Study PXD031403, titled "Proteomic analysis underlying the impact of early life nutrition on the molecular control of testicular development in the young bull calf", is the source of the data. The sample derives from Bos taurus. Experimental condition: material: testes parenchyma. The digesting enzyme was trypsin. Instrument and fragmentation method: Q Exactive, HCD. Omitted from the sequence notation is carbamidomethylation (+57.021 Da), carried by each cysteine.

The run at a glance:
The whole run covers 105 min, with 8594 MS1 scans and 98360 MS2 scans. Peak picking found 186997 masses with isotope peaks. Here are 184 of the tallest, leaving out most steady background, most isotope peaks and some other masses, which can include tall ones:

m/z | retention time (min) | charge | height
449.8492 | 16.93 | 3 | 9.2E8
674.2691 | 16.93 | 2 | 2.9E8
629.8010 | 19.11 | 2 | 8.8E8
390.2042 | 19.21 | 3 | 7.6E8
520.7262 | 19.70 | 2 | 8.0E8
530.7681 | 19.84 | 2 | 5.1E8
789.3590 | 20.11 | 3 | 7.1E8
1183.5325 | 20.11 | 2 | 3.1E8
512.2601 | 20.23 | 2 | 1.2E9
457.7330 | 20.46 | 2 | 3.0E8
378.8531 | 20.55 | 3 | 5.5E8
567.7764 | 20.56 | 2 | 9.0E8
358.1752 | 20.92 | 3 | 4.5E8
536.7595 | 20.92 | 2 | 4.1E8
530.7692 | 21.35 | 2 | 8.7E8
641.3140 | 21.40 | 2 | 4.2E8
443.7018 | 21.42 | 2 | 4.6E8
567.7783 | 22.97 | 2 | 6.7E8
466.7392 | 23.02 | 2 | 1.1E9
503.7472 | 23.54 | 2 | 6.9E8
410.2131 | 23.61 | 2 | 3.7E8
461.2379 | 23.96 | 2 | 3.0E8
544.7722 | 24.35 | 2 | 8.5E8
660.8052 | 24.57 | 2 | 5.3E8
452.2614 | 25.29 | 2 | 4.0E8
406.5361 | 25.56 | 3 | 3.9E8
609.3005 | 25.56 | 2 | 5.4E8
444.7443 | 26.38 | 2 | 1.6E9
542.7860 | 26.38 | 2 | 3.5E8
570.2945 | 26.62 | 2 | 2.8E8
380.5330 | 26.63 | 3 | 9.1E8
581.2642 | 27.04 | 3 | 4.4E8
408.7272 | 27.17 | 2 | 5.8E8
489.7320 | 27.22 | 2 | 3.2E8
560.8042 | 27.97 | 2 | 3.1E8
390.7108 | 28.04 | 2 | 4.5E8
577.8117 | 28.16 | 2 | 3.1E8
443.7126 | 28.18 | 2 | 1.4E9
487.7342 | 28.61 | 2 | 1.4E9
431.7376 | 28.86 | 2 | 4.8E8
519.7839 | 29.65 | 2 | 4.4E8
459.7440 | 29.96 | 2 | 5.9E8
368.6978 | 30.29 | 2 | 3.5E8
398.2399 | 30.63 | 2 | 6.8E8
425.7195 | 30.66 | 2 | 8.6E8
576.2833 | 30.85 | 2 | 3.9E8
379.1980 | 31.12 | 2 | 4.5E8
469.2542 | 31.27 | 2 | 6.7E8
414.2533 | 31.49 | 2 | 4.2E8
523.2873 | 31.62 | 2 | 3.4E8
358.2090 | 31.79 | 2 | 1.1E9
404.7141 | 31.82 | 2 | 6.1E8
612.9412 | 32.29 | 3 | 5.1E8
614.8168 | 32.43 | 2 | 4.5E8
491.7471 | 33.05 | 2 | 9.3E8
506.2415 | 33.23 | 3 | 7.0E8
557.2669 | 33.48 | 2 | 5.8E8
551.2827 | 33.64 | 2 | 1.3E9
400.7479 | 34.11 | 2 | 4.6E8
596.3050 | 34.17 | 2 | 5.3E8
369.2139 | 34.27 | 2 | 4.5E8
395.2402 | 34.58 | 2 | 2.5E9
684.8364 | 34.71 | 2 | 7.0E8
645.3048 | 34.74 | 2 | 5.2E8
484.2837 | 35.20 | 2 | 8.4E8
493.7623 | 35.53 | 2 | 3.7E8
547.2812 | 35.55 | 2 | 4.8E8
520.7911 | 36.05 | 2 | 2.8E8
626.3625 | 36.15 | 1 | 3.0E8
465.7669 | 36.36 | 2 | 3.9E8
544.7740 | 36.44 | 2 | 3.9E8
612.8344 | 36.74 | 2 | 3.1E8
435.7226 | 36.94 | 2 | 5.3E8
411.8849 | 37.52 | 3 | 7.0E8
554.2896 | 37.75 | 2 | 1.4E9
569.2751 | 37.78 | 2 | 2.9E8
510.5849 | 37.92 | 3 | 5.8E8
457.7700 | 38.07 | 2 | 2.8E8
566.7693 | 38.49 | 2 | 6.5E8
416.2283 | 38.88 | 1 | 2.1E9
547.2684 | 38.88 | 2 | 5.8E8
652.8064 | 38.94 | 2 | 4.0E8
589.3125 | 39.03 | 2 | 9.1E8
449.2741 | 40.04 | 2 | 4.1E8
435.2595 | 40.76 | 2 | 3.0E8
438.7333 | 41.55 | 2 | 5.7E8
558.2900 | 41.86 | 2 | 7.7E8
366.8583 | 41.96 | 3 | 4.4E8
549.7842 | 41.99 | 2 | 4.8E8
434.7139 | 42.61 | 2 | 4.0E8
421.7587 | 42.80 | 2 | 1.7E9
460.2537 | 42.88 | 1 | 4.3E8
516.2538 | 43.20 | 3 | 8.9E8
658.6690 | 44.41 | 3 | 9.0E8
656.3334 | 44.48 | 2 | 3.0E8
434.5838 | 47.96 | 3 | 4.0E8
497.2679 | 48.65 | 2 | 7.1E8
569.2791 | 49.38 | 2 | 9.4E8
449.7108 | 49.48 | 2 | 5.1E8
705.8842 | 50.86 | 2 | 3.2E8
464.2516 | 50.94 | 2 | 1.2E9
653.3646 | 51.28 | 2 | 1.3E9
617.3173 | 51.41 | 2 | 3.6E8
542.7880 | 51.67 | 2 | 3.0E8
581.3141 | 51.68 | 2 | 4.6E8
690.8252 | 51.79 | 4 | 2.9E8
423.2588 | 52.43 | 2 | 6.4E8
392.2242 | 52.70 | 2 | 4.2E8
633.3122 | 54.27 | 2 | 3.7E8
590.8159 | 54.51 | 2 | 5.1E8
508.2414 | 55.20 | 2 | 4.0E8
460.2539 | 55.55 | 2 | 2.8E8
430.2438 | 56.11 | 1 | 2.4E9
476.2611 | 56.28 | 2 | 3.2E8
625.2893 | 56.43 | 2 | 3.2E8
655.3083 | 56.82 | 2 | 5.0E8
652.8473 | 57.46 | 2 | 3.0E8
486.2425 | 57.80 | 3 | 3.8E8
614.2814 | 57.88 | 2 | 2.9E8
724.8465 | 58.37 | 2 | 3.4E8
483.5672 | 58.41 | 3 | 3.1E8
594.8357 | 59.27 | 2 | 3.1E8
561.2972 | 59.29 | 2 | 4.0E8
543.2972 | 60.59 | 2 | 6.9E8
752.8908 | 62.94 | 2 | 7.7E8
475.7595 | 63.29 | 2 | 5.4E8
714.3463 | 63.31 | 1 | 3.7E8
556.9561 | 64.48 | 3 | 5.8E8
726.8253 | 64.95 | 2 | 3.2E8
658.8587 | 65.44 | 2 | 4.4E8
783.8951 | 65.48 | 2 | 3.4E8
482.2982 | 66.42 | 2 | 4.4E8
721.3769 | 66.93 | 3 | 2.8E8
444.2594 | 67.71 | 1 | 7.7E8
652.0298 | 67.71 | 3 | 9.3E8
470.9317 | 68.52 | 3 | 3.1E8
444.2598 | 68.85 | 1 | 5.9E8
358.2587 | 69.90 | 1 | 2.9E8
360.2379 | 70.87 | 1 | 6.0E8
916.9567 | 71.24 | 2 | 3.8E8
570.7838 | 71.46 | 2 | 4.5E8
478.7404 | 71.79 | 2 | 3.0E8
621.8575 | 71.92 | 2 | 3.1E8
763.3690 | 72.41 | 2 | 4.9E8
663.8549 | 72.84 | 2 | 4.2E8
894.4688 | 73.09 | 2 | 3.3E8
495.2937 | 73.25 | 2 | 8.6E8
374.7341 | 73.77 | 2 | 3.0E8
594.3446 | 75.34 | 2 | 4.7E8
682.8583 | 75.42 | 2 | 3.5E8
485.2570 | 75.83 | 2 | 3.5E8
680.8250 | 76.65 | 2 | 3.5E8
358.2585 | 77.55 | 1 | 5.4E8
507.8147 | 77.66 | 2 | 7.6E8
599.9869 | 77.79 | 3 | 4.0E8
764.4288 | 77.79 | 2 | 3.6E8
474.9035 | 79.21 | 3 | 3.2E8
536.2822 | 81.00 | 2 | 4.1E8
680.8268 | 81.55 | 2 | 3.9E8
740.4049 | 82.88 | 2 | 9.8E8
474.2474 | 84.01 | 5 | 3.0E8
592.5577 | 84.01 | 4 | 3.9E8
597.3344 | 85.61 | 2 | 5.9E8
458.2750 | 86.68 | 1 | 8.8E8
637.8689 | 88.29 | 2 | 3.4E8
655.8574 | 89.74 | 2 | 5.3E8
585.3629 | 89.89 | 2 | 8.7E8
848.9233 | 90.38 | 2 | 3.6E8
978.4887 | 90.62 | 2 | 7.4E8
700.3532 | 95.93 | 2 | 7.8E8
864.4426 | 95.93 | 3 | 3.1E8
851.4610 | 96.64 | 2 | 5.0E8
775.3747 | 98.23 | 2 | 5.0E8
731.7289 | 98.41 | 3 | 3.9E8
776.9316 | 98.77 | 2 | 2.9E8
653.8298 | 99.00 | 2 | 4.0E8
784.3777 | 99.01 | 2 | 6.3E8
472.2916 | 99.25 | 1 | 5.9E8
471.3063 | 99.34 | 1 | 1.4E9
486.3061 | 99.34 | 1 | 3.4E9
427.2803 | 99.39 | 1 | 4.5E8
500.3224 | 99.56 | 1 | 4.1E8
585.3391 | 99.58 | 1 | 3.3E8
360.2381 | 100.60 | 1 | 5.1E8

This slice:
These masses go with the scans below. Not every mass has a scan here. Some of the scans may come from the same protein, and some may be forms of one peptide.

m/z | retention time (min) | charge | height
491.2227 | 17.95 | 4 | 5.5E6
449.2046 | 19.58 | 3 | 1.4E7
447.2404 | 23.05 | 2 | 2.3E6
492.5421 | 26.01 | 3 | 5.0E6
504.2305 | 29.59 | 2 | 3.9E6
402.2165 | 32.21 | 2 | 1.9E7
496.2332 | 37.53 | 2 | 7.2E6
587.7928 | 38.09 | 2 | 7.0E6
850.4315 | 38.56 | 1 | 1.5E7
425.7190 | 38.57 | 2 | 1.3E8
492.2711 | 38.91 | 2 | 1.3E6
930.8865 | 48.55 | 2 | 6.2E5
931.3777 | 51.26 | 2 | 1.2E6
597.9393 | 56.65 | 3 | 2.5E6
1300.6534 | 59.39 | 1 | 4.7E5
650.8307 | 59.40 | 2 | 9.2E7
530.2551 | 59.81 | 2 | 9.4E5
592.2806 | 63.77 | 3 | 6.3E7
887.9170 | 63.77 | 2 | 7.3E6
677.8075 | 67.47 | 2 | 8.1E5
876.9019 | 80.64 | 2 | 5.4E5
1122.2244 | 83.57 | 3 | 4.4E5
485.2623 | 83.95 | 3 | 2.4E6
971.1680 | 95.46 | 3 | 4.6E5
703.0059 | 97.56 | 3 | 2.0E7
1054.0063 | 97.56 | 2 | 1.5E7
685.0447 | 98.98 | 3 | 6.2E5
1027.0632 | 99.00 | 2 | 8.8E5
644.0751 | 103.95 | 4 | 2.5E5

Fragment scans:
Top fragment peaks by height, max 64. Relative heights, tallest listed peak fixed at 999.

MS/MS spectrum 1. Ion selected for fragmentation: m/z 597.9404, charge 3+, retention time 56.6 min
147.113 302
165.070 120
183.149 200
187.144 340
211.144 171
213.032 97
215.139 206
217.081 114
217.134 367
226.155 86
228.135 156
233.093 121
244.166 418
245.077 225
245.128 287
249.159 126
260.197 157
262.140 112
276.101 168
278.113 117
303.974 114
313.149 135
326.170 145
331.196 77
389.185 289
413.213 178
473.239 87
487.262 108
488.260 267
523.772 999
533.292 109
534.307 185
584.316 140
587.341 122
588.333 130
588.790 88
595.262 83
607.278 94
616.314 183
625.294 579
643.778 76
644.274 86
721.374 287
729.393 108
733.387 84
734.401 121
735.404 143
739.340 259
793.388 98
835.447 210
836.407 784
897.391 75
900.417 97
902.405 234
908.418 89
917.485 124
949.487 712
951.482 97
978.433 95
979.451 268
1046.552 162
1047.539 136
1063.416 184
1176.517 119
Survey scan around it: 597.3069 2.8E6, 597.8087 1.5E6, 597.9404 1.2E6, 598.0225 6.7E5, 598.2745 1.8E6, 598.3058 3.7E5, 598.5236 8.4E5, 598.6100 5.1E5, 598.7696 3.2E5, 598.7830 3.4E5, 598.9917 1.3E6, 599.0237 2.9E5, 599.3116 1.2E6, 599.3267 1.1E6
Interpretation: M[+15.9949]QLVQLCYN[+0.9840]PDHEK
Match probability: 65%
Other possibilities: something else - 35%
From: Glutathione S-transferase (GSTM3, Q2KIV8), if the peptide is right
Interpreted peaks: y1 at 147.113, y3 at 413.213, y5 at 625.294, y5^2 at 313.149, y8 at 1063.416, y9 at 1176.517, b2 at 276.101, b3 at 389.185, b4 at 488.260, b5 at 616.314, b6 at 729.393, y5-H2O at 607.278, y10-H2O^2 at 643.778, y10-NH3^2 at 644.274

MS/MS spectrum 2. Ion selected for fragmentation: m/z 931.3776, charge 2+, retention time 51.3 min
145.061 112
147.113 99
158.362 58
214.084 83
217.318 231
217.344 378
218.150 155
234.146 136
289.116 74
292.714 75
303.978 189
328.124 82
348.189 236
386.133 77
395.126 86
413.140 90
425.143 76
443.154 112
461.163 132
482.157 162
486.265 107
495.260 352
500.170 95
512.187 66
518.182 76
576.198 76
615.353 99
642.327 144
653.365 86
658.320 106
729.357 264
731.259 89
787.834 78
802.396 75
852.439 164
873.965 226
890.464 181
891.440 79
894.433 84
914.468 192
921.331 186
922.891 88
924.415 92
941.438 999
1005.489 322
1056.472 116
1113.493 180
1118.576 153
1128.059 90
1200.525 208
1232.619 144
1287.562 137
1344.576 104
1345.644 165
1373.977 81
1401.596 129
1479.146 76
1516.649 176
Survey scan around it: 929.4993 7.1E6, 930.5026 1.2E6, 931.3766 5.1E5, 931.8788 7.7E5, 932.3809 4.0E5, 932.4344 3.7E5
Interpretation: SGSGGN[+0.9840]GGSSGDPDSFFNSK
Match probability: 99%
From: Ephrin-B1 (EFNB1, A0A3Q1MMC0)
Interpreted peaks: y1 at 147.113, y2 at 234.146, y3 at 348.189, y4 at 495.260, y5 at 642.327, y6 at 729.357, y8 at 941.438, y9 at 1056.472, y10 at 1113.493, y11 at 1200.525, y12 at 1287.562, y13 at 1344.576, y14 at 1401.596, y15 at 1516.649, b2 at 145.061, b4 at 289.116, b6 at 461.163, b7 at 518.182, b12 at 921.331, y8-NH3 at 924.415, b3-H2O at 214.084, b5-H2O at 328.124, b6-H2O at 443.154, b7-H2O at 500.170, b10-H2O at 731.259

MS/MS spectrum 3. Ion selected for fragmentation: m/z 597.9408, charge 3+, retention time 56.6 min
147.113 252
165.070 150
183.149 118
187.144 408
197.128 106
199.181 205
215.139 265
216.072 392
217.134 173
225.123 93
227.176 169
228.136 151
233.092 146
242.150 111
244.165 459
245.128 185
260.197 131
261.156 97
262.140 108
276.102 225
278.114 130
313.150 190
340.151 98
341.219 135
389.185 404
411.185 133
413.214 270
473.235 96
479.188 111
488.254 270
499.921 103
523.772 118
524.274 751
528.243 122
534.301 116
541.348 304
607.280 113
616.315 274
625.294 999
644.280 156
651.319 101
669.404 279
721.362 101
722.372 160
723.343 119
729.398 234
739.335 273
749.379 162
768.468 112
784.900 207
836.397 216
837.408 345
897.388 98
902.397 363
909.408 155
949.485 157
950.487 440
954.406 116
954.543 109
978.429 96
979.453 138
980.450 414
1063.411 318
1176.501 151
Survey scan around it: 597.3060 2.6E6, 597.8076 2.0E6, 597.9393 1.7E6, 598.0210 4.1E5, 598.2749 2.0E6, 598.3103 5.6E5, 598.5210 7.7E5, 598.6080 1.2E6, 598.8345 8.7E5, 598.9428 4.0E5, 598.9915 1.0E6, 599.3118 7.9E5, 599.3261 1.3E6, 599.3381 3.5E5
Interpretation: M[+15.9949]QLVQLCYN[+0.9840]PDHEK
Match probability: 45%
Other possibilities: something else - 55%
From: Glutathione S-transferase (GSTM3, Q2KIV8), if the peptide is right
Interpreted peaks: y1 at 147.113, y3 at 413.214, y4 at 528.243, y5 at 625.294, y5^2 at 313.150, y8 at 1063.411, y9 at 1176.501, b2 at 276.102, b3 at 389.185, b4 at 488.254, b5 at 616.315, b6 at 729.398, y5-H2O at 607.280, internal-QLV at 341.219, internal-PDHE at 479.188

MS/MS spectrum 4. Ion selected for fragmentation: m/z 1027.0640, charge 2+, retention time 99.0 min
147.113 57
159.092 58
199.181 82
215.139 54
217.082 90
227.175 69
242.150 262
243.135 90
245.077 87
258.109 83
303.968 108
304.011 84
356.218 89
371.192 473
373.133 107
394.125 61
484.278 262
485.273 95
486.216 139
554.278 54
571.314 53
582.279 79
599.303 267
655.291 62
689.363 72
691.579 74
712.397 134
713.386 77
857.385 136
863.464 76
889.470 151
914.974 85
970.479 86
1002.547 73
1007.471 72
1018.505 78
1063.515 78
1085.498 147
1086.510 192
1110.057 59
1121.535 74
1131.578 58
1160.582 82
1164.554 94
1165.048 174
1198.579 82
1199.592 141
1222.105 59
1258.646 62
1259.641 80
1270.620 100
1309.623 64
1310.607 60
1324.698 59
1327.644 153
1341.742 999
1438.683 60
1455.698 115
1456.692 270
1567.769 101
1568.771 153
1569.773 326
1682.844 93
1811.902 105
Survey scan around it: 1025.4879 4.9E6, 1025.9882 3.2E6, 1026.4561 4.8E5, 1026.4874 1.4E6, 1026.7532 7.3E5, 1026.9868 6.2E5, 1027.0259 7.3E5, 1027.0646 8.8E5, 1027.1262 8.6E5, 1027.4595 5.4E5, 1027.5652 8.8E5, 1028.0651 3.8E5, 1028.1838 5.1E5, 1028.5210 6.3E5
Interpretation: IIEENIPELLSLNLSNNK
Match probability: 90%
From: Nuclear RNA export factor 1 (NXF1, Q1RMS5)
Interpreted peaks: y1 at 147.113, y6 at 689.363, y8 at 889.470, y9 at 1002.547, y12 at 1341.742, b2 at 227.175, b3 at 356.218, b5 at 599.303, b6 at 712.397, y12-NH3 at 1324.698, b5-NH3 at 582.279, a2 at 199.181, internal-EEN at 373.133, internal-IEEN at 486.216

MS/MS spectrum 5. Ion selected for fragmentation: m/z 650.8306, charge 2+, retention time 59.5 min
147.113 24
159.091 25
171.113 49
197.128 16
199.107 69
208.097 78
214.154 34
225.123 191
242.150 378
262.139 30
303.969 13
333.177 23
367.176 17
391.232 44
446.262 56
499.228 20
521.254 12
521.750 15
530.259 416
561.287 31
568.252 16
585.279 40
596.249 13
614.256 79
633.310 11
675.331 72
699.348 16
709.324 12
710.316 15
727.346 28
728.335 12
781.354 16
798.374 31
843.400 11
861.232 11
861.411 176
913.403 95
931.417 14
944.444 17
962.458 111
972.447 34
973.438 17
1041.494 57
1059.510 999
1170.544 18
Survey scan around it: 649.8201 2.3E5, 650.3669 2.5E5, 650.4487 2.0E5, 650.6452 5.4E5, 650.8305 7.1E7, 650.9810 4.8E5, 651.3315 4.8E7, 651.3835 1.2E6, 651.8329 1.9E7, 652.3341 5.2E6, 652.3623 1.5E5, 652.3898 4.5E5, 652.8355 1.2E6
Interpretation: LQPTWNDLADK
Match probability: 99%
From: Thioredoxin domain-containing protein 5 (TXNDC5, A0A3Q1LUG9)
Interpreted peaks: y1 at 147.113, y2 at 262.139, y3 at 333.177, y4 at 446.262, y5 at 561.287, y6 at 675.331, y7 at 861.411, y8 at 962.458, y9 at 1059.510, y9^2 at 530.259, b2 at 242.150, y7-H2O at 843.400, y8-H2O at 944.444, y9-H2O at 1041.494, y9-H2O^2 at 521.254, y9-NH3^2 at 521.750, y10-NH3 at 1170.544, y10-H2O^2 at 585.279, b2-NH3 at 225.123, a2 at 214.154, internal-PT-CO at 171.113, internal-PT at 199.107, internal-PTWN at 499.228, internal-PTWND at 614.256, imm W at 159.091

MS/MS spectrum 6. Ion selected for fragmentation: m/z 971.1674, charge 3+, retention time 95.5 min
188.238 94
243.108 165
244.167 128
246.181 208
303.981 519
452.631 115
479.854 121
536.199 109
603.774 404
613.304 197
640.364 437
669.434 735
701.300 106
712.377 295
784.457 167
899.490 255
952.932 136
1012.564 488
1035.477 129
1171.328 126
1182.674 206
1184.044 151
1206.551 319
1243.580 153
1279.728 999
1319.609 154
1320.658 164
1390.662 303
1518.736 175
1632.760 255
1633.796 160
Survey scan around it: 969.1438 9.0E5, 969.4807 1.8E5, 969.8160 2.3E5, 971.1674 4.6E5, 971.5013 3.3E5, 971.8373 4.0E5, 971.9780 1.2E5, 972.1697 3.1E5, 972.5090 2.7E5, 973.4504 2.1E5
Interpretation: FSQHLVSYEDLAQNPGLLDDPNLVVK
Match probability: 99%
From: phosphatidate phosphatase (LPIN3, E1BLQ9)
Interpreted peaks: y2 at 246.181, y6 at 669.434, y7 at 784.457, y8 at 899.490, y9 at 1012.564, y11 at 1182.674, y12 at 1279.728, y12^2 at 640.364, b5 at 613.304, b6 at 712.377, b10 at 1206.551, b10^2 at 603.774, b11 at 1319.609, b12 at 1390.662, b13 at 1518.736, b14 at 1632.760, internal-QN at 243.108

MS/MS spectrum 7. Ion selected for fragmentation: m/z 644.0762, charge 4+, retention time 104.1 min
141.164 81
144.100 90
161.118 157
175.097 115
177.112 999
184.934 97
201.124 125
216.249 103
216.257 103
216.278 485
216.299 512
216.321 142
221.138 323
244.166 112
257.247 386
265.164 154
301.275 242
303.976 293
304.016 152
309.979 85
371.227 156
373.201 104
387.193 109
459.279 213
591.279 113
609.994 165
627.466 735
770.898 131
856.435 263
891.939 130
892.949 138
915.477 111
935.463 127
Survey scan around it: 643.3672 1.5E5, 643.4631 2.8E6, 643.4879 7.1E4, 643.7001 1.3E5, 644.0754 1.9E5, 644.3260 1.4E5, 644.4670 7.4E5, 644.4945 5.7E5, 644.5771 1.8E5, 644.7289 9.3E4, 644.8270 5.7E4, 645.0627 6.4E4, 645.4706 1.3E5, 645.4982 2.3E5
Interpretation: QGLYELSAGNFELHVAQGDHFIK
Match probability: 90%
From: Thioredoxin domain-containing protein 5 (TXNDC5, A0A3Q1LUG9)
Interpreted peaks: y8 at 915.477, y13^2 at 770.898, y15^2 at 856.435, y16^2 at 891.939, y17^2 at 935.463, b5 at 591.279

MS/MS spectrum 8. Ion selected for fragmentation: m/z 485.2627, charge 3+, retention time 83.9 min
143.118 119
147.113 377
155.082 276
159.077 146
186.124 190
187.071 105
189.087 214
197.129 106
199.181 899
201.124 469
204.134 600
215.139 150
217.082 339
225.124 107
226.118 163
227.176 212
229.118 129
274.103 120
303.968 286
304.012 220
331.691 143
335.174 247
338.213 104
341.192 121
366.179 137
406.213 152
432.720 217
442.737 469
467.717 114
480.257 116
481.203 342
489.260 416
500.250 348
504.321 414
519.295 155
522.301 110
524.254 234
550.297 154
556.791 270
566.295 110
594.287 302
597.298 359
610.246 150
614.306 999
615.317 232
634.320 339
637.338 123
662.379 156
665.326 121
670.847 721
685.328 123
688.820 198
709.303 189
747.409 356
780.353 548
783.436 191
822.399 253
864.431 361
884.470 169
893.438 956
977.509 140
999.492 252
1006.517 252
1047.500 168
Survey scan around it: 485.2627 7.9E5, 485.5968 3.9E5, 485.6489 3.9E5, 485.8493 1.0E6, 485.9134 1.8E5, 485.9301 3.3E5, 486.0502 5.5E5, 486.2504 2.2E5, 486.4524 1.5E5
Interpretation: ILDIDHIDLAMGK
Match probability: 99%
From: Mitochondrial import inner membrane translocase subunit TIM44 (TIMM44, E1B844)
Interpreted peaks: y1 at 147.113, y2 at 204.134, y3 at 335.174, y4 at 406.213, y5 at 519.295, y6 at 634.320, y7 at 747.409, y8 at 884.470, y8^2 at 442.737, y9 at 999.492, y9^2 at 500.250, y10^2 at 556.791, y11^2 at 614.306, y12^2 at 670.847, b2 at 227.176, y2-H2O at 186.124, a2 at 199.181, internal-IDH at 366.179, internal-DIDH at 481.203

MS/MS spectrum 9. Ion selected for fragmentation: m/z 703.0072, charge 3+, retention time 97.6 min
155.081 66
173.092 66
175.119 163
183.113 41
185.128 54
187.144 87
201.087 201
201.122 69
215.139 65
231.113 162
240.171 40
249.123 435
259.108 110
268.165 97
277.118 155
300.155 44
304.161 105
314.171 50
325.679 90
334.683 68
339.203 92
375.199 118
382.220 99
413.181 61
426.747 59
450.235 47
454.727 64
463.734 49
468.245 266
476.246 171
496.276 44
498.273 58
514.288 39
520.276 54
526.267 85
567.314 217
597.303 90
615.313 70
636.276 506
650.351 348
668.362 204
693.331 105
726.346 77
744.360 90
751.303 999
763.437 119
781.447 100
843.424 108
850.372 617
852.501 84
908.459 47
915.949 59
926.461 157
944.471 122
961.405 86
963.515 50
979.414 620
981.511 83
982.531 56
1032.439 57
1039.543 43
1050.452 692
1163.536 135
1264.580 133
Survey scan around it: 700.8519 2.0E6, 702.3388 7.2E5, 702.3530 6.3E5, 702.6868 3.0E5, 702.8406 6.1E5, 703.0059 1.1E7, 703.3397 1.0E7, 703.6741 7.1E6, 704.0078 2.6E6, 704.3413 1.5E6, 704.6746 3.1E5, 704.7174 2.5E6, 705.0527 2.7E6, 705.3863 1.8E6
Interpretation: EFPGLAEVTIAEVDCTAER
Match probability: 99%
From: Thioredoxin domain-containing protein 5 (TXNDC5, A0A3Q1LUG9)
Interpreted peaks: y1 at 175.119, y2 at 304.161, y3 at 375.199, y4 at 476.246, y5 at 636.276, y6 at 751.303, y7 at 850.372, y8 at 979.414, y9 at 1050.452, y10 at 1163.536, y11 at 1264.580, y17^2 at 915.949, b2 at 277.118, b6 at 615.313, b7 at 744.360, b8 at 843.424, b9 at 944.471, y8-H2O at 961.405, y9-H2O at 1032.439, b2-H2O at 259.108, b4-H2O at 413.181, b5-H2O at 526.267, b6-H2O at 597.303, b7-H2O at 726.346, b9-H2O at 926.461, b10-H2O at 1039.543, a2 at 249.123, internal-PG at 155.081, internal-TA at 173.092, internal-VT-H2O at 183.113, internal-LA at 185.128, internal-TI-CO at 187.144, internal-AE at 201.087, internal-VT at 201.122, internal-TI at 215.139, internal-PGL at 268.165, internal-AEV at 300.155, internal-LAE at 314.171, internal-PGLA at 339.203, internal-PGLAE at 468.245, internal-PGLAEV at 567.314

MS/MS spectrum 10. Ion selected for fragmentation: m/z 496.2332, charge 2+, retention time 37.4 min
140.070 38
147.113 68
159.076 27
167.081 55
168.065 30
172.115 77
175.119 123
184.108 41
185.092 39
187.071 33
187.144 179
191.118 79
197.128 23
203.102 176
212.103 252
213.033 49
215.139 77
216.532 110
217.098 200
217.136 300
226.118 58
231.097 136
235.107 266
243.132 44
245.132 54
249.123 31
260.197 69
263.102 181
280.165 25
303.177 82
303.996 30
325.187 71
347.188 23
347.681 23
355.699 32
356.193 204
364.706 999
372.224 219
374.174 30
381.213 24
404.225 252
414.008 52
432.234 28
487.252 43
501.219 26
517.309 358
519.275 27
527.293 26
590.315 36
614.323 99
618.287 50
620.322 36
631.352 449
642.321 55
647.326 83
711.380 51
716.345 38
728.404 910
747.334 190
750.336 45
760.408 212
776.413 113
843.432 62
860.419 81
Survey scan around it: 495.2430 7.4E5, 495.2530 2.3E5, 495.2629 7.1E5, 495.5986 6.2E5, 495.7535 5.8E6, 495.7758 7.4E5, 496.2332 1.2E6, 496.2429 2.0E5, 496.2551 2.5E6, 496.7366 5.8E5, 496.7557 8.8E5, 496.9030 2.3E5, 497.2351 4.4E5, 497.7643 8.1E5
Interpretation: MLEMDPQK
Match probability: 90%
From: Acetyl-CoA acetyltransferase, mitochondrial (ACAT1, Q29RZ0)
Interpreted peaks: y1 at 147.113, y3 at 372.224, y4 at 487.252, y5 at 618.287, y6 at 747.334, y7 at 860.419, b2 at 245.132, b3 at 374.174, a2 at 217.136

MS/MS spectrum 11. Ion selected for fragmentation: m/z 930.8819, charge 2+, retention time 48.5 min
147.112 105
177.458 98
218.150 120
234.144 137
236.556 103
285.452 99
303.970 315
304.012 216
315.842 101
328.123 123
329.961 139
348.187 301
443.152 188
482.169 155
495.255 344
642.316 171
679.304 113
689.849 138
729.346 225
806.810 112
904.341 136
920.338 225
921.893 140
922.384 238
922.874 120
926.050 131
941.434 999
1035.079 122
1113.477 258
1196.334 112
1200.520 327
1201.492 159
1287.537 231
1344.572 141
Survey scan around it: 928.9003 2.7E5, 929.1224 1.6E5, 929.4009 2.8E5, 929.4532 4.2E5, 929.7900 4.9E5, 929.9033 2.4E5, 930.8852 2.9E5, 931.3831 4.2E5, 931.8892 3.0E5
Against scan 2, the neutral mass is about 0.99 Da lighter. Recurring here: scan 2's y4, y5, y6, y8, y10, y11, y12 and y13. Moved by the same mass: that scan's b12 to 920.338.
Interpretation: SGSGGNGGSSGDPDSFFNSK
Match probability: 99%
From: Ephrin-B1 (EFNB1, A0A3Q1MMC0)
Interpreted peaks: y1 at 147.112, y2 at 234.144, y3 at 348.187, y4 at 495.255, y5 at 642.316, y6 at 729.346, y8 at 941.434, y10 at 1113.477, y11 at 1200.520, y12 at 1287.537, y13 at 1344.572, b12 at 920.338, b5-H2O at 328.123, b6-NH3 at 443.152, p-H2O^2 at 921.893, p-NH3^2 at 922.384

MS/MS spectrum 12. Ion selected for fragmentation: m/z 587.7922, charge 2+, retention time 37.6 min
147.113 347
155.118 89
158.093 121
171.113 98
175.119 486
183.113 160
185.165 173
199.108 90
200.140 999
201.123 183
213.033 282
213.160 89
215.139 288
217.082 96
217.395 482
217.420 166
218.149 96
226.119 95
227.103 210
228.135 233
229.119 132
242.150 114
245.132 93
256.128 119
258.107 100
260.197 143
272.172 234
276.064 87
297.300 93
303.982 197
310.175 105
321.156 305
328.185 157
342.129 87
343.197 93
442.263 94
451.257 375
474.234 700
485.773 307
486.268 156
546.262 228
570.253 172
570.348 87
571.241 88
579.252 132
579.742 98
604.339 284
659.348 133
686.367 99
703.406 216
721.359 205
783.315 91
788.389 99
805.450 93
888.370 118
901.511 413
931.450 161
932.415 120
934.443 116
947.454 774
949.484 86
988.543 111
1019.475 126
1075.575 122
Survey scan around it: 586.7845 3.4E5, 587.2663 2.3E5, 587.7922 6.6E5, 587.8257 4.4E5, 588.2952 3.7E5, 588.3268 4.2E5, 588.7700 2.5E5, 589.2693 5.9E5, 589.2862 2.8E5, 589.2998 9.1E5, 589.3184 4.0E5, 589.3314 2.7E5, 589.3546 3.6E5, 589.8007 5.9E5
Interpretation: no peptide assigned
Part of the spectrum fits: VSSPTVNTTLR, 2+, precursor 587.83. Ions: y1 at 175.119, y5 at 604.339, y6 at 703.406, y8 at 901.511, y9 at 988.543, y10 at 1075.575

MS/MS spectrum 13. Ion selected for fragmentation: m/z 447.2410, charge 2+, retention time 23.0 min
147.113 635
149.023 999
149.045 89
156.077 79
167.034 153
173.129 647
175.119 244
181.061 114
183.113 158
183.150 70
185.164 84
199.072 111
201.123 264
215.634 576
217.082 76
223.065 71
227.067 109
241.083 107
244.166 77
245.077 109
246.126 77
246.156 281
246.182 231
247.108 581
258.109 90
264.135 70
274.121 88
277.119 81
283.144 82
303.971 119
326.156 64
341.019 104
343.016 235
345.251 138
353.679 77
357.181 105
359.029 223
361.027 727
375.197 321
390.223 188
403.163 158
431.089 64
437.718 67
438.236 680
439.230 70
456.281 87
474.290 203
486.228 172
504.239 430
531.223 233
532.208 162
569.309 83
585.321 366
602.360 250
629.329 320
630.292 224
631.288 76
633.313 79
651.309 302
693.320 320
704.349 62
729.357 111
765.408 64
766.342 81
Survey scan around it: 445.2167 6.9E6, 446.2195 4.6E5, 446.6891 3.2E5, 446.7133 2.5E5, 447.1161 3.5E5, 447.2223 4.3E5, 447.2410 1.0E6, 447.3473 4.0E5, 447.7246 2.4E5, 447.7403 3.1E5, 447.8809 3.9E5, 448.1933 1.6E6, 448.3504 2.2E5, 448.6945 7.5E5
Interpretation: QYQEVVK
Match probability: 99%
From: Translocase of outer mitochondrial membrane 34 (TOMM34, A0ABI0NLH2)
Interpreted peaks: y1 at 147.113, y2 at 246.182, y3 at 345.251, y4 at 474.290, y5 at 602.360, y6 at 765.408, y4-H2O at 456.281, y5-NH3 at 585.321, b2-H2O at 274.121, b3-NH3 at 403.163, b4-H2O at 531.223, b4-NH3 at 532.208, b5-H2O at 630.292, b6-H2O at 729.357, a2 at 264.135, p-H2O^2 at 438.236
Further peaks fit a co-eluting peptide: EDFEEAR, 2+, precursor 448.19. Ions: y1 at 175.119, b2 at 245.077, y2 at 246.156, y3 at 375.197, y4 at 504.239, y5 at 651.309, y6 at 766.342

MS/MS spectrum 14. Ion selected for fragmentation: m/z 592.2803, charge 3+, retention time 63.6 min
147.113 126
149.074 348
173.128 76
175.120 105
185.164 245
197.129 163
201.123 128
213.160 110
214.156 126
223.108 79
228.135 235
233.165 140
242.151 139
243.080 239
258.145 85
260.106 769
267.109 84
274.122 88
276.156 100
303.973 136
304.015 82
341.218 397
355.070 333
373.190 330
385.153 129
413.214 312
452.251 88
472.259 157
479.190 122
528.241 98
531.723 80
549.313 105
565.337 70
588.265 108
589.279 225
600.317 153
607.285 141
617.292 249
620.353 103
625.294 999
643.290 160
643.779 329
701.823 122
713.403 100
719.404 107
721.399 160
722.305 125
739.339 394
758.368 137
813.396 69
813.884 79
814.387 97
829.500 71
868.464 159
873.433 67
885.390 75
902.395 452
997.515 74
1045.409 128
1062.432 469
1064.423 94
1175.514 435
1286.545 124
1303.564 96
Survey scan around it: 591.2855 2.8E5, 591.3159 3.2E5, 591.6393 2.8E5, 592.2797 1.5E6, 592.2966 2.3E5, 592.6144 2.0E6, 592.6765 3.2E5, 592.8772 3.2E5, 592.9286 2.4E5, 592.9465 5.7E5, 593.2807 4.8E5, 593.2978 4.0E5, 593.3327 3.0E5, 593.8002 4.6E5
Interpretation: MQLVQLCYNPDHEK
Match probability: 99%
From: Glutathione S-transferase (GSTM3, Q2KIV8)
Interpreted peaks: y1 at 147.113, y2 at 276.156, y3 at 413.214, y4 at 528.241, y5 at 625.294, y6 at 739.339, y7 at 902.395, y8 at 1062.432, y8^2 at 531.723, y9 at 1175.514, y9^2 at 588.265, y10 at 1303.564, y11^2 at 701.823, y12^2 at 758.368, b2 at 260.106, b3 at 373.190, b4 at 472.259, b5 at 600.317, b6 at 713.403, b7 at 873.433, y2-H2O at 258.145, y5-H2O at 607.285, y6-NH3 at 722.305, y8-NH3 at 1045.409, y10-NH3 at 1286.545, y10-H2O^2 at 643.290, y10-NH3^2 at 643.779, y13-H2O^2 at 813.396, y13-NH3^2 at 813.884, b2-NH3 at 243.080, internal-LV-CO at 185.164, internal-LV at 213.160, internal-QL-CO at 214.156, internal-VQ at 228.135, internal-QL at 242.151, internal-HE at 267.109, internal-LC at 274.122, internal-QLV at 341.218, internal-PDHE at 479.190, y13-NH3^2 13C at 814.387

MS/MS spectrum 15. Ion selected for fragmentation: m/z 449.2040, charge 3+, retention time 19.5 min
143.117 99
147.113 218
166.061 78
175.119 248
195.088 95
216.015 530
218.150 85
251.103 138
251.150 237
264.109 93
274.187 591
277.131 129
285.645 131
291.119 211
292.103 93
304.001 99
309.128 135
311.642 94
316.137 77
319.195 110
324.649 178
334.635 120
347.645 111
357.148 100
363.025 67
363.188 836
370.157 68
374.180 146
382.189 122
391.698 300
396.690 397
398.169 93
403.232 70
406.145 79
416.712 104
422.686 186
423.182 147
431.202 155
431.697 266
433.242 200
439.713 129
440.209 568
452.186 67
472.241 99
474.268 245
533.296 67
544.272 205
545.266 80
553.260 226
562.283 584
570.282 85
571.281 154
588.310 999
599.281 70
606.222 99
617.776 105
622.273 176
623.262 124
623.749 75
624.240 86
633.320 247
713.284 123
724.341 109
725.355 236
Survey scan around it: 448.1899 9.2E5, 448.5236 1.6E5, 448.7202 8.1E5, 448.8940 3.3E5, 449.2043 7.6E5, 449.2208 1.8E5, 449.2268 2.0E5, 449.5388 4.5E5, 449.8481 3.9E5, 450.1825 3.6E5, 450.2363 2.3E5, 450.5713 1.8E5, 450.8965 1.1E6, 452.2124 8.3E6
Interpretation: IHMGNCAENTAK
Match probability: 99%
From: Acetyl-CoA acetyltransferase, mitochondrial (ACAT1, Q29RZ0)
Interpreted peaks: y1 at 147.113, y2 at 218.150, y3 at 319.195, y4 at 433.242, y5 at 562.283, y6 at 633.320, b2 at 251.150, b3 at 382.189, b5 at 553.260, b5^2 at 277.131, b6 at 713.284, b6^2 at 357.148, y5-H2O at 544.272

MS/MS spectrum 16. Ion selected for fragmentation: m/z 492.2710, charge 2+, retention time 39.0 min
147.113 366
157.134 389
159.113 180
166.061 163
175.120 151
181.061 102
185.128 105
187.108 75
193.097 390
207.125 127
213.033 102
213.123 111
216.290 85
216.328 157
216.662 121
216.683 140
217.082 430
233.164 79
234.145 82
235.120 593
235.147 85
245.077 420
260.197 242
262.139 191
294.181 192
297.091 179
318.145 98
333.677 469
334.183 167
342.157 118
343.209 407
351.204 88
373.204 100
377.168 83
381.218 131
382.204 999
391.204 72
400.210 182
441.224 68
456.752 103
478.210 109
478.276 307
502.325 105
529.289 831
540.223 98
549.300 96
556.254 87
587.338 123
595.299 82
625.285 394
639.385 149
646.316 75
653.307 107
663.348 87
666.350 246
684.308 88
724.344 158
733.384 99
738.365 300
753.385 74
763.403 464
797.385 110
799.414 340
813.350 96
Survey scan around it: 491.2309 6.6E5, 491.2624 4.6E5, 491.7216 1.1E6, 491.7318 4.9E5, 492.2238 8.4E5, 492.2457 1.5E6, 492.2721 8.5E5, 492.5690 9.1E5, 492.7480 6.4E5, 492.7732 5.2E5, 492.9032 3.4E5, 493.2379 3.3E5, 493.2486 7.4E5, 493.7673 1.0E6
Interpretation: ALCHLELK
Match probability: 99%
From: Translocase of outer mitochondrial membrane 34 (TOMM34, A0ABI0NLH2)
Interpreted peaks: y1 at 147.113, y2 at 260.197, y4 at 502.325, y5 at 639.385, y6 at 799.414, y6^2 at 400.210, y7^2 at 456.752, b2 at 185.128, b5 at 595.299, b6 at 724.344, y6-H2O^2 at 391.204, a2 at 157.134
Further peaks fit a co-eluting peptide: FGHVDQENAPSFK, 3+, precursor 492.57. Ions: y2 at 294.181, b3 at 342.157, b4 at 441.224, y5 at 549.300, b5 at 556.254, y6 at 663.348, b6 at 684.308, b7 at 813.350

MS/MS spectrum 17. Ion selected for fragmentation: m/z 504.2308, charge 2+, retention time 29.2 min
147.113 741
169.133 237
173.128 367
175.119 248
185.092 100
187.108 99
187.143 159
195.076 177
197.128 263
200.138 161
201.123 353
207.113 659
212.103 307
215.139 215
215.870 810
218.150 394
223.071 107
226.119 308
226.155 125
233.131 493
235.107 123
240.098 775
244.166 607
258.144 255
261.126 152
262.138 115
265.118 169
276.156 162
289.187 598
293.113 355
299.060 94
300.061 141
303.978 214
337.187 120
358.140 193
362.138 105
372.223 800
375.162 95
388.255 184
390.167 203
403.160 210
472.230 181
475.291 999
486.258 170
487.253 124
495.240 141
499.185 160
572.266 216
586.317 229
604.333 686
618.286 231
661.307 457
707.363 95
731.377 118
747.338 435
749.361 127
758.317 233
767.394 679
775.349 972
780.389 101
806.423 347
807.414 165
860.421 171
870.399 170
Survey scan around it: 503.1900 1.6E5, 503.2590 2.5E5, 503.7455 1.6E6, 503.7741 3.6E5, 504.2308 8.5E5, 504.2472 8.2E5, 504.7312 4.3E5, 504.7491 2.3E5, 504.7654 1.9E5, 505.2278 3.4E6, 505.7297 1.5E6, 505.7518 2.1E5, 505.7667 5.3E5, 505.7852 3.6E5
Compared with scan 10, the neutral mass is about 16.00 Da heavier. Shared peaks include that scan's y1, y3, y4, y5, y6 and y7. Shifted by that mass: scan 10's b2 to 261.126, b3 to 390.167.
Interpretation: M[+15.9949]LEMDPQK
Match probability: 99%
From: Acetyl-CoA acetyltransferase, mitochondrial (ACAT1, Q29RZ0)
Interpreted peaks: y1 at 147.113, y3 at 372.223, y4 at 487.253, y5 at 618.286, y6 at 747.338, y7 at 860.421, b2 at 261.126, b3 at 390.167, y2-NH3 at 258.144, b2-CH4SO at 197.128, a2 at 233.131, p-CH4SO^2 at 472.230

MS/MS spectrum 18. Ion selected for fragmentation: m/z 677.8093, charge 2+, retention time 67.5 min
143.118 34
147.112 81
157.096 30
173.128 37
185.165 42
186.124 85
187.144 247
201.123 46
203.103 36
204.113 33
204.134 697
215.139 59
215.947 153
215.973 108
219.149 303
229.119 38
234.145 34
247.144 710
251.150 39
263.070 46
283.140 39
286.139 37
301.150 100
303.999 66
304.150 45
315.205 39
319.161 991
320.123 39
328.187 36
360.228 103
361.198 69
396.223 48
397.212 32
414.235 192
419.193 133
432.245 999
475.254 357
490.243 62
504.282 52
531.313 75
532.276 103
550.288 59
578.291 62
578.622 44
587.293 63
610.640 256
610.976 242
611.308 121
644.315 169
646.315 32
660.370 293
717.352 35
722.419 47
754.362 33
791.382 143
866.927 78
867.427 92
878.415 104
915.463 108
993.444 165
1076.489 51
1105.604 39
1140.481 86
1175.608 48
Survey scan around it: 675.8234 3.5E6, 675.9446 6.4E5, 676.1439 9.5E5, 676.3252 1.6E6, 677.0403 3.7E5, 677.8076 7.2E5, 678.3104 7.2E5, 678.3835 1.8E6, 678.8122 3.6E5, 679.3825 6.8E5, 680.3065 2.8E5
Interpretation: TLM[+15.9949]DSFGPEWR
Match probability: 90%
From: Translocase of outer mitochondrial membrane 34 (TOMM34, A0ABI0NLH2)
Interpreted peaks: y2 at 361.198, y3 at 490.243, y4 at 587.293, y5 at 644.315, y6 at 791.382, y7 at 878.415, y8 at 993.444, y9 at 1140.481, b2 at 215.139, a2 at 187.144

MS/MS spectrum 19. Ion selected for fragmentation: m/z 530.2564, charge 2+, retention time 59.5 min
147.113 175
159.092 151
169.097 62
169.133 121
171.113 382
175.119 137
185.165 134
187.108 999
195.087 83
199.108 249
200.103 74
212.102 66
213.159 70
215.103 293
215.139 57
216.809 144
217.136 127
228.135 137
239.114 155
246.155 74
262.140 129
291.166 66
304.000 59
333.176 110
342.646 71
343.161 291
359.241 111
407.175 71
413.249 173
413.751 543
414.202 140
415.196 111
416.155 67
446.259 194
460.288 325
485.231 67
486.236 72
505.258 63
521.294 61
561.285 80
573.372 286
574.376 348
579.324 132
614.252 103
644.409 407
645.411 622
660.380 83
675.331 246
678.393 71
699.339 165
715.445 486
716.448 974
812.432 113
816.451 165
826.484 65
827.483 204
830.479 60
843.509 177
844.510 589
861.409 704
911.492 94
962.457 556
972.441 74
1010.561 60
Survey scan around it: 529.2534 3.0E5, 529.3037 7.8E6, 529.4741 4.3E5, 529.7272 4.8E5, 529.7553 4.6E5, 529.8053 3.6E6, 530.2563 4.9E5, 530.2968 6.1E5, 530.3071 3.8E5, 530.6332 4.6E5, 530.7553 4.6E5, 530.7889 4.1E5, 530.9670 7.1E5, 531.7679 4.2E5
Relative to scan 5, the neutral mass is about 241.15 Da lighter. Recurring here: scan 5's y1, y2, y3, y4, y5, y6, y7 and y8.
Interpretation: PTWNDLADK
Match probability: 90%
From: Thioredoxin domain-containing protein 5 (TXNDC5, A0A3Q1LUG9)
Interpreted peaks: y1 at 147.113, y2 at 262.140, y3 at 333.176, y4 at 446.259, y5 at 561.285, y6 at 675.331, y7 at 861.409, y8 at 962.457, b2 at 199.108, b5 at 614.252, a2 at 171.113, internal-NDL at 343.161, internal-WND at 416.155, imm W at 159.092

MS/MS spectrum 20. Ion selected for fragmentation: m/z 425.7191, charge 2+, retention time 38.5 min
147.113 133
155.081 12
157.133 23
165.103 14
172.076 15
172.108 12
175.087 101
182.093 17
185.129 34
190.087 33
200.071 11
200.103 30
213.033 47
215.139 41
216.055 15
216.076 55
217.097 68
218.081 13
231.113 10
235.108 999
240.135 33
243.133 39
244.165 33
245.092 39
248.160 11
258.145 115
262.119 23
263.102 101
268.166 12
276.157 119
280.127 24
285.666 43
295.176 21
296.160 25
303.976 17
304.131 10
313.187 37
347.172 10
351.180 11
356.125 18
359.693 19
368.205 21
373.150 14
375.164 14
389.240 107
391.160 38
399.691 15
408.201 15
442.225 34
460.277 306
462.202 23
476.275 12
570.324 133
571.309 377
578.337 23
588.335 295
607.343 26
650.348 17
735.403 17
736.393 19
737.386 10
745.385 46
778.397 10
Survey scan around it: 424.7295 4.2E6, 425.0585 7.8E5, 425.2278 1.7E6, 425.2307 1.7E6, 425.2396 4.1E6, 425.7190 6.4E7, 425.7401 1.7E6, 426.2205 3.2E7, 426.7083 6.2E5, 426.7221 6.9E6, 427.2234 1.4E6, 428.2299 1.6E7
Interpretation: DFQALEK
Match probability: 99%
From: Thioredoxin domain-containing protein 5 (TXNDC5, A0A3Q1LUG9)
Interpreted peaks: y1 at 147.113, y2 at 276.157, y3 at 389.240, y4 at 460.277, y5 at 588.335, y6 at 735.403, y6^2 at 368.205, b2 at 263.102, b3 at 391.160, b4 at 462.202, y2-H2O at 258.145, y5-H2O at 570.324, y5-NH3 at 571.309, y5-H2O^2 at 285.666, y6-NH3^2 at 359.693, b2-H2O at 245.092, b3-H2O at 373.150, a2 at 235.108, internal-AL-CO at 157.133, internal-QA-CO at 172.108, internal-AL at 185.129, internal-QA at 200.103, internal-LE-CO at 215.139, internal-LE at 243.133, internal-QAL at 313.187, internal-FQA at 347.172

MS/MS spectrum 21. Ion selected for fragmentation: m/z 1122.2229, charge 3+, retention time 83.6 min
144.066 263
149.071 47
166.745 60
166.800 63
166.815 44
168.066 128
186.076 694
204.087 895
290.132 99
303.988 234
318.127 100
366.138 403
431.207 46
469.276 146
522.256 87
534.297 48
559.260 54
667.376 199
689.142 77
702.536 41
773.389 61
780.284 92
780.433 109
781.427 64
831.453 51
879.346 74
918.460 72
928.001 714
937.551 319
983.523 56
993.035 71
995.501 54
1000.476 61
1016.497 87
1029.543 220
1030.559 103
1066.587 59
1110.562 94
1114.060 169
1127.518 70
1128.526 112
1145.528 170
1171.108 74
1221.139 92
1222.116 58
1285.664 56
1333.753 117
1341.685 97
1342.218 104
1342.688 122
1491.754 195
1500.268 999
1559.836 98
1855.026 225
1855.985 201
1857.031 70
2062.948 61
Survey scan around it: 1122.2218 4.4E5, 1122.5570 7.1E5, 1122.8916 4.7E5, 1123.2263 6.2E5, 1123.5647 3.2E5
Interpretation: WMLQTLNEEPPTPEPAVEPPRTPELK with O-linked sugar of composition HexNAc1Hex1 (+365.132 Da) (unlocalised)
Match probability: 90%
From: Thioredoxin domain-containing protein 5 (TXNDC5, A0A3Q1LUG9)
Interpreted peaks: y8 at 937.551, y8^2 at 469.276, y9 at 1066.587, y12 at 1333.753, y12^2 at 667.376, y14 at 1559.836, y14^2 at 780.433, y17 at 1855.026, y17^2 at 928.001, y20^2 at 1114.060, y22^2 at 1221.139, y24^2 at 1341.685, b2 at 318.127, b3 at 431.207, b4 at 559.260, b6 at 773.389, b8 at 1016.497, b9 at 1145.528, b18 at 2062.948, y18-H2O^2 at 983.523, b9-H2O at 1127.518, b9-NH3 at 1128.526, a2 at 290.132, HexNAc fragment at 144.066, HexNAc-2H2O at 168.066, HexNAc-H2O at 186.076, HexNAc at 204.087, HexHexNAc at 366.138, Y0^2 at 1500.268, internal-PPTPE at 522.256

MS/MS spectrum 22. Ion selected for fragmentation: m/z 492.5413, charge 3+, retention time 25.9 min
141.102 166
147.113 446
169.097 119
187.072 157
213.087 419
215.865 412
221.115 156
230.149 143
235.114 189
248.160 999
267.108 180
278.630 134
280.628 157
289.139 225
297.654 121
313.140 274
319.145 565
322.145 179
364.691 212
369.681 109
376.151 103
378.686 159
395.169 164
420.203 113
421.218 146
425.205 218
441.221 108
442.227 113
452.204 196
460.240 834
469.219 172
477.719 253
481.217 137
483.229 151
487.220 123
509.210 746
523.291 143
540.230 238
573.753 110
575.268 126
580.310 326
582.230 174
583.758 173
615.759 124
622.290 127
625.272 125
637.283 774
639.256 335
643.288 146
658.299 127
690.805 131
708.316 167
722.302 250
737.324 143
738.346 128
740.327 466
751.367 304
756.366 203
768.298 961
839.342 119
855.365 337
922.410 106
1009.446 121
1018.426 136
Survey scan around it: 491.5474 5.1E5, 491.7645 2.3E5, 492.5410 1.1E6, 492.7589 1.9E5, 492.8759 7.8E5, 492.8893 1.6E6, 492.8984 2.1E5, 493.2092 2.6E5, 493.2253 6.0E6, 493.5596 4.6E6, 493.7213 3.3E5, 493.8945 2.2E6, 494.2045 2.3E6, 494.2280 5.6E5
Interpretation: none found

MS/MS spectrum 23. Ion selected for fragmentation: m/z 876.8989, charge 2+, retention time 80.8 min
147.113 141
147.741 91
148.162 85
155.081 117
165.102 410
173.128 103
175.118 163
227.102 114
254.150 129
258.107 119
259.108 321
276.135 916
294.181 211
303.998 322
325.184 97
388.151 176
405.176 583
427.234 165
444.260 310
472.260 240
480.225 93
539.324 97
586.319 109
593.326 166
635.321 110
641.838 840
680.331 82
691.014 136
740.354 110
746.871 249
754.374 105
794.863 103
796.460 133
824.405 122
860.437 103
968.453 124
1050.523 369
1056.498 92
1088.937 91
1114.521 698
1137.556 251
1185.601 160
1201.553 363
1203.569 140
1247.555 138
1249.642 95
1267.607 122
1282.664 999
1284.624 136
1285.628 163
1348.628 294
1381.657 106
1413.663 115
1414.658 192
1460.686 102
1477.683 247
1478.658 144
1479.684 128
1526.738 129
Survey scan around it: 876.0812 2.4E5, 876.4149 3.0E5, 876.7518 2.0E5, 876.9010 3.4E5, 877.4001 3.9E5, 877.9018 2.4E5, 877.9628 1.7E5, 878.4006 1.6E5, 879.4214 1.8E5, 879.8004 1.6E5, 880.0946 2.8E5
Interpretation: FQEFSPNYM[+15.9949]GLEFK
Match probability: 99%
From: Ephrin-B1 (EFNB1, A0A3Q1MMC0)
Interpreted peaks: y1 at 147.113, y2 at 294.181, y5 at 593.326, y9 at 1114.521, y10 at 1201.553, y11 at 1348.628, b2 at 276.135, b3 at 405.176, y9-CH4SO at 1050.523, y10-CH4SO at 1137.556, y11-CH4SO at 1284.624, y12-CH4SO at 1413.663, b2-NH3 at 259.108, b3-NH3 at 388.151, y11-CH4SO 13C at 1285.628, y12-CH4SO 13C at 1414.658
Further peaks fit a co-eluting peptide: GPVFAPPYEPLPENVK, 2+, precursor 877.46. Ions: b2 at 155.081, b3 at 254.150, y5 at 586.319, y7 at 796.460, y11 at 1282.664

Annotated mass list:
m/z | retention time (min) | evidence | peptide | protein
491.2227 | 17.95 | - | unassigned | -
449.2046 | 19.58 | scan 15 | IHMGNCAENTAK | ACAT1
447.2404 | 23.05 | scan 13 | QYQEVVK | TOMM34
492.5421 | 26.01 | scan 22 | unassigned | -
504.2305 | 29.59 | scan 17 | M[+15.9949]LEMDPQK | ACAT1
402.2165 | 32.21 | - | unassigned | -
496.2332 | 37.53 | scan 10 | MLEMDPQK | ACAT1
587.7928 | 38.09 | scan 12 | unassigned | -
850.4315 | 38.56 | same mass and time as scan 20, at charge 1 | DFQALEK | TXNDC5
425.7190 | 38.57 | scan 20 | DFQALEK | TXNDC5
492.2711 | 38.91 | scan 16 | ALCHLELK | TOMM34
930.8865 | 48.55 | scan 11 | SGSGGNGGSSGDPDSFFNSK | EFNB1
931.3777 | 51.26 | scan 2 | SGSGGN[+0.9840]GGSSGDPDSFFNSK | EFNB1
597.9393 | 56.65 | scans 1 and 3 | M[+15.9949]QLVQLCYN[+0.9840]PDHEK (uncertain) | GSTM3, if the peptide is right
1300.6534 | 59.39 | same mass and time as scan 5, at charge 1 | LQPTWNDLADK | TXNDC5
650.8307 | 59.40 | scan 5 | LQPTWNDLADK | TXNDC5
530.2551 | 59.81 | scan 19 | PTWNDLADK | TXNDC5
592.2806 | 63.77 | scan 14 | MQLVQLCYNPDHEK | GSTM3
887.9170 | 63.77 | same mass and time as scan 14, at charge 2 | MQLVQLCYNPDHEK | GSTM3
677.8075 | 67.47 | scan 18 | TLM[+15.9949]DSFGPEWR | TOMM34
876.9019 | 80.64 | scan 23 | FQEFSPNYM[+15.9949]GLEFK | EFNB1
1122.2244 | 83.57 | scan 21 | WMLQTLNEEPPTPEPAVEPPRTPELK with O-linked sugar of composition HexNAc1Hex1 (+365.132 Da) (unlocalised) | TXNDC5
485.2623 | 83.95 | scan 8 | ILDIDHIDLAMGK | TIMM44
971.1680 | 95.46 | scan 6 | FSQHLVSYEDLAQNPGLLDDPNLVVK | LPIN3
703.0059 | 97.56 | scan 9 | EFPGLAEVTIAEVDCTAER | TXNDC5
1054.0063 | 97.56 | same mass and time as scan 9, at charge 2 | EFPGLAEVTIAEVDCTAER | TXNDC5
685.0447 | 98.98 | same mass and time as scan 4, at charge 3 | IIEENIPELLSLNLSNNK | NXF1
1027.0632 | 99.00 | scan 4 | IIEENIPELLSLNLSNNK | NXF1
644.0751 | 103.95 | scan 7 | QGLYELSAGNFELHVAQGDHFIK | TXNDC5

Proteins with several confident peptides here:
- Scans 2, 11 and 23: 2 peptides of Ephrin-B1 (EFNB1, A0A3Q1MMC0). These scans cover residues 114-127 and 218-237 of its 395 residues.
- Scans 5, 7, 9, 19, 20 and 21: 6 peptides of Thioredoxin domain-containing protein 5 (TXNDC5, A0A3Q1LUG9). These scans cover residues 100-110, 161-216 and 372-390 of its 437 residues.
- Scans 10, 15 and 17: 2 peptides of Acetyl-CoA acetyltransferase, mitochondrial (ACAT1, Q29RZ0). These scans cover residues 186-197 and 361-368 of its 422 residues.
- Scans 13, 16 and 18: 3 peptides of Translocase of outer mitochondrial membrane 34 (TOMM34, A0ABI0NLH2). These scans cover residues 131-141 and 249-263 of its 324 residues.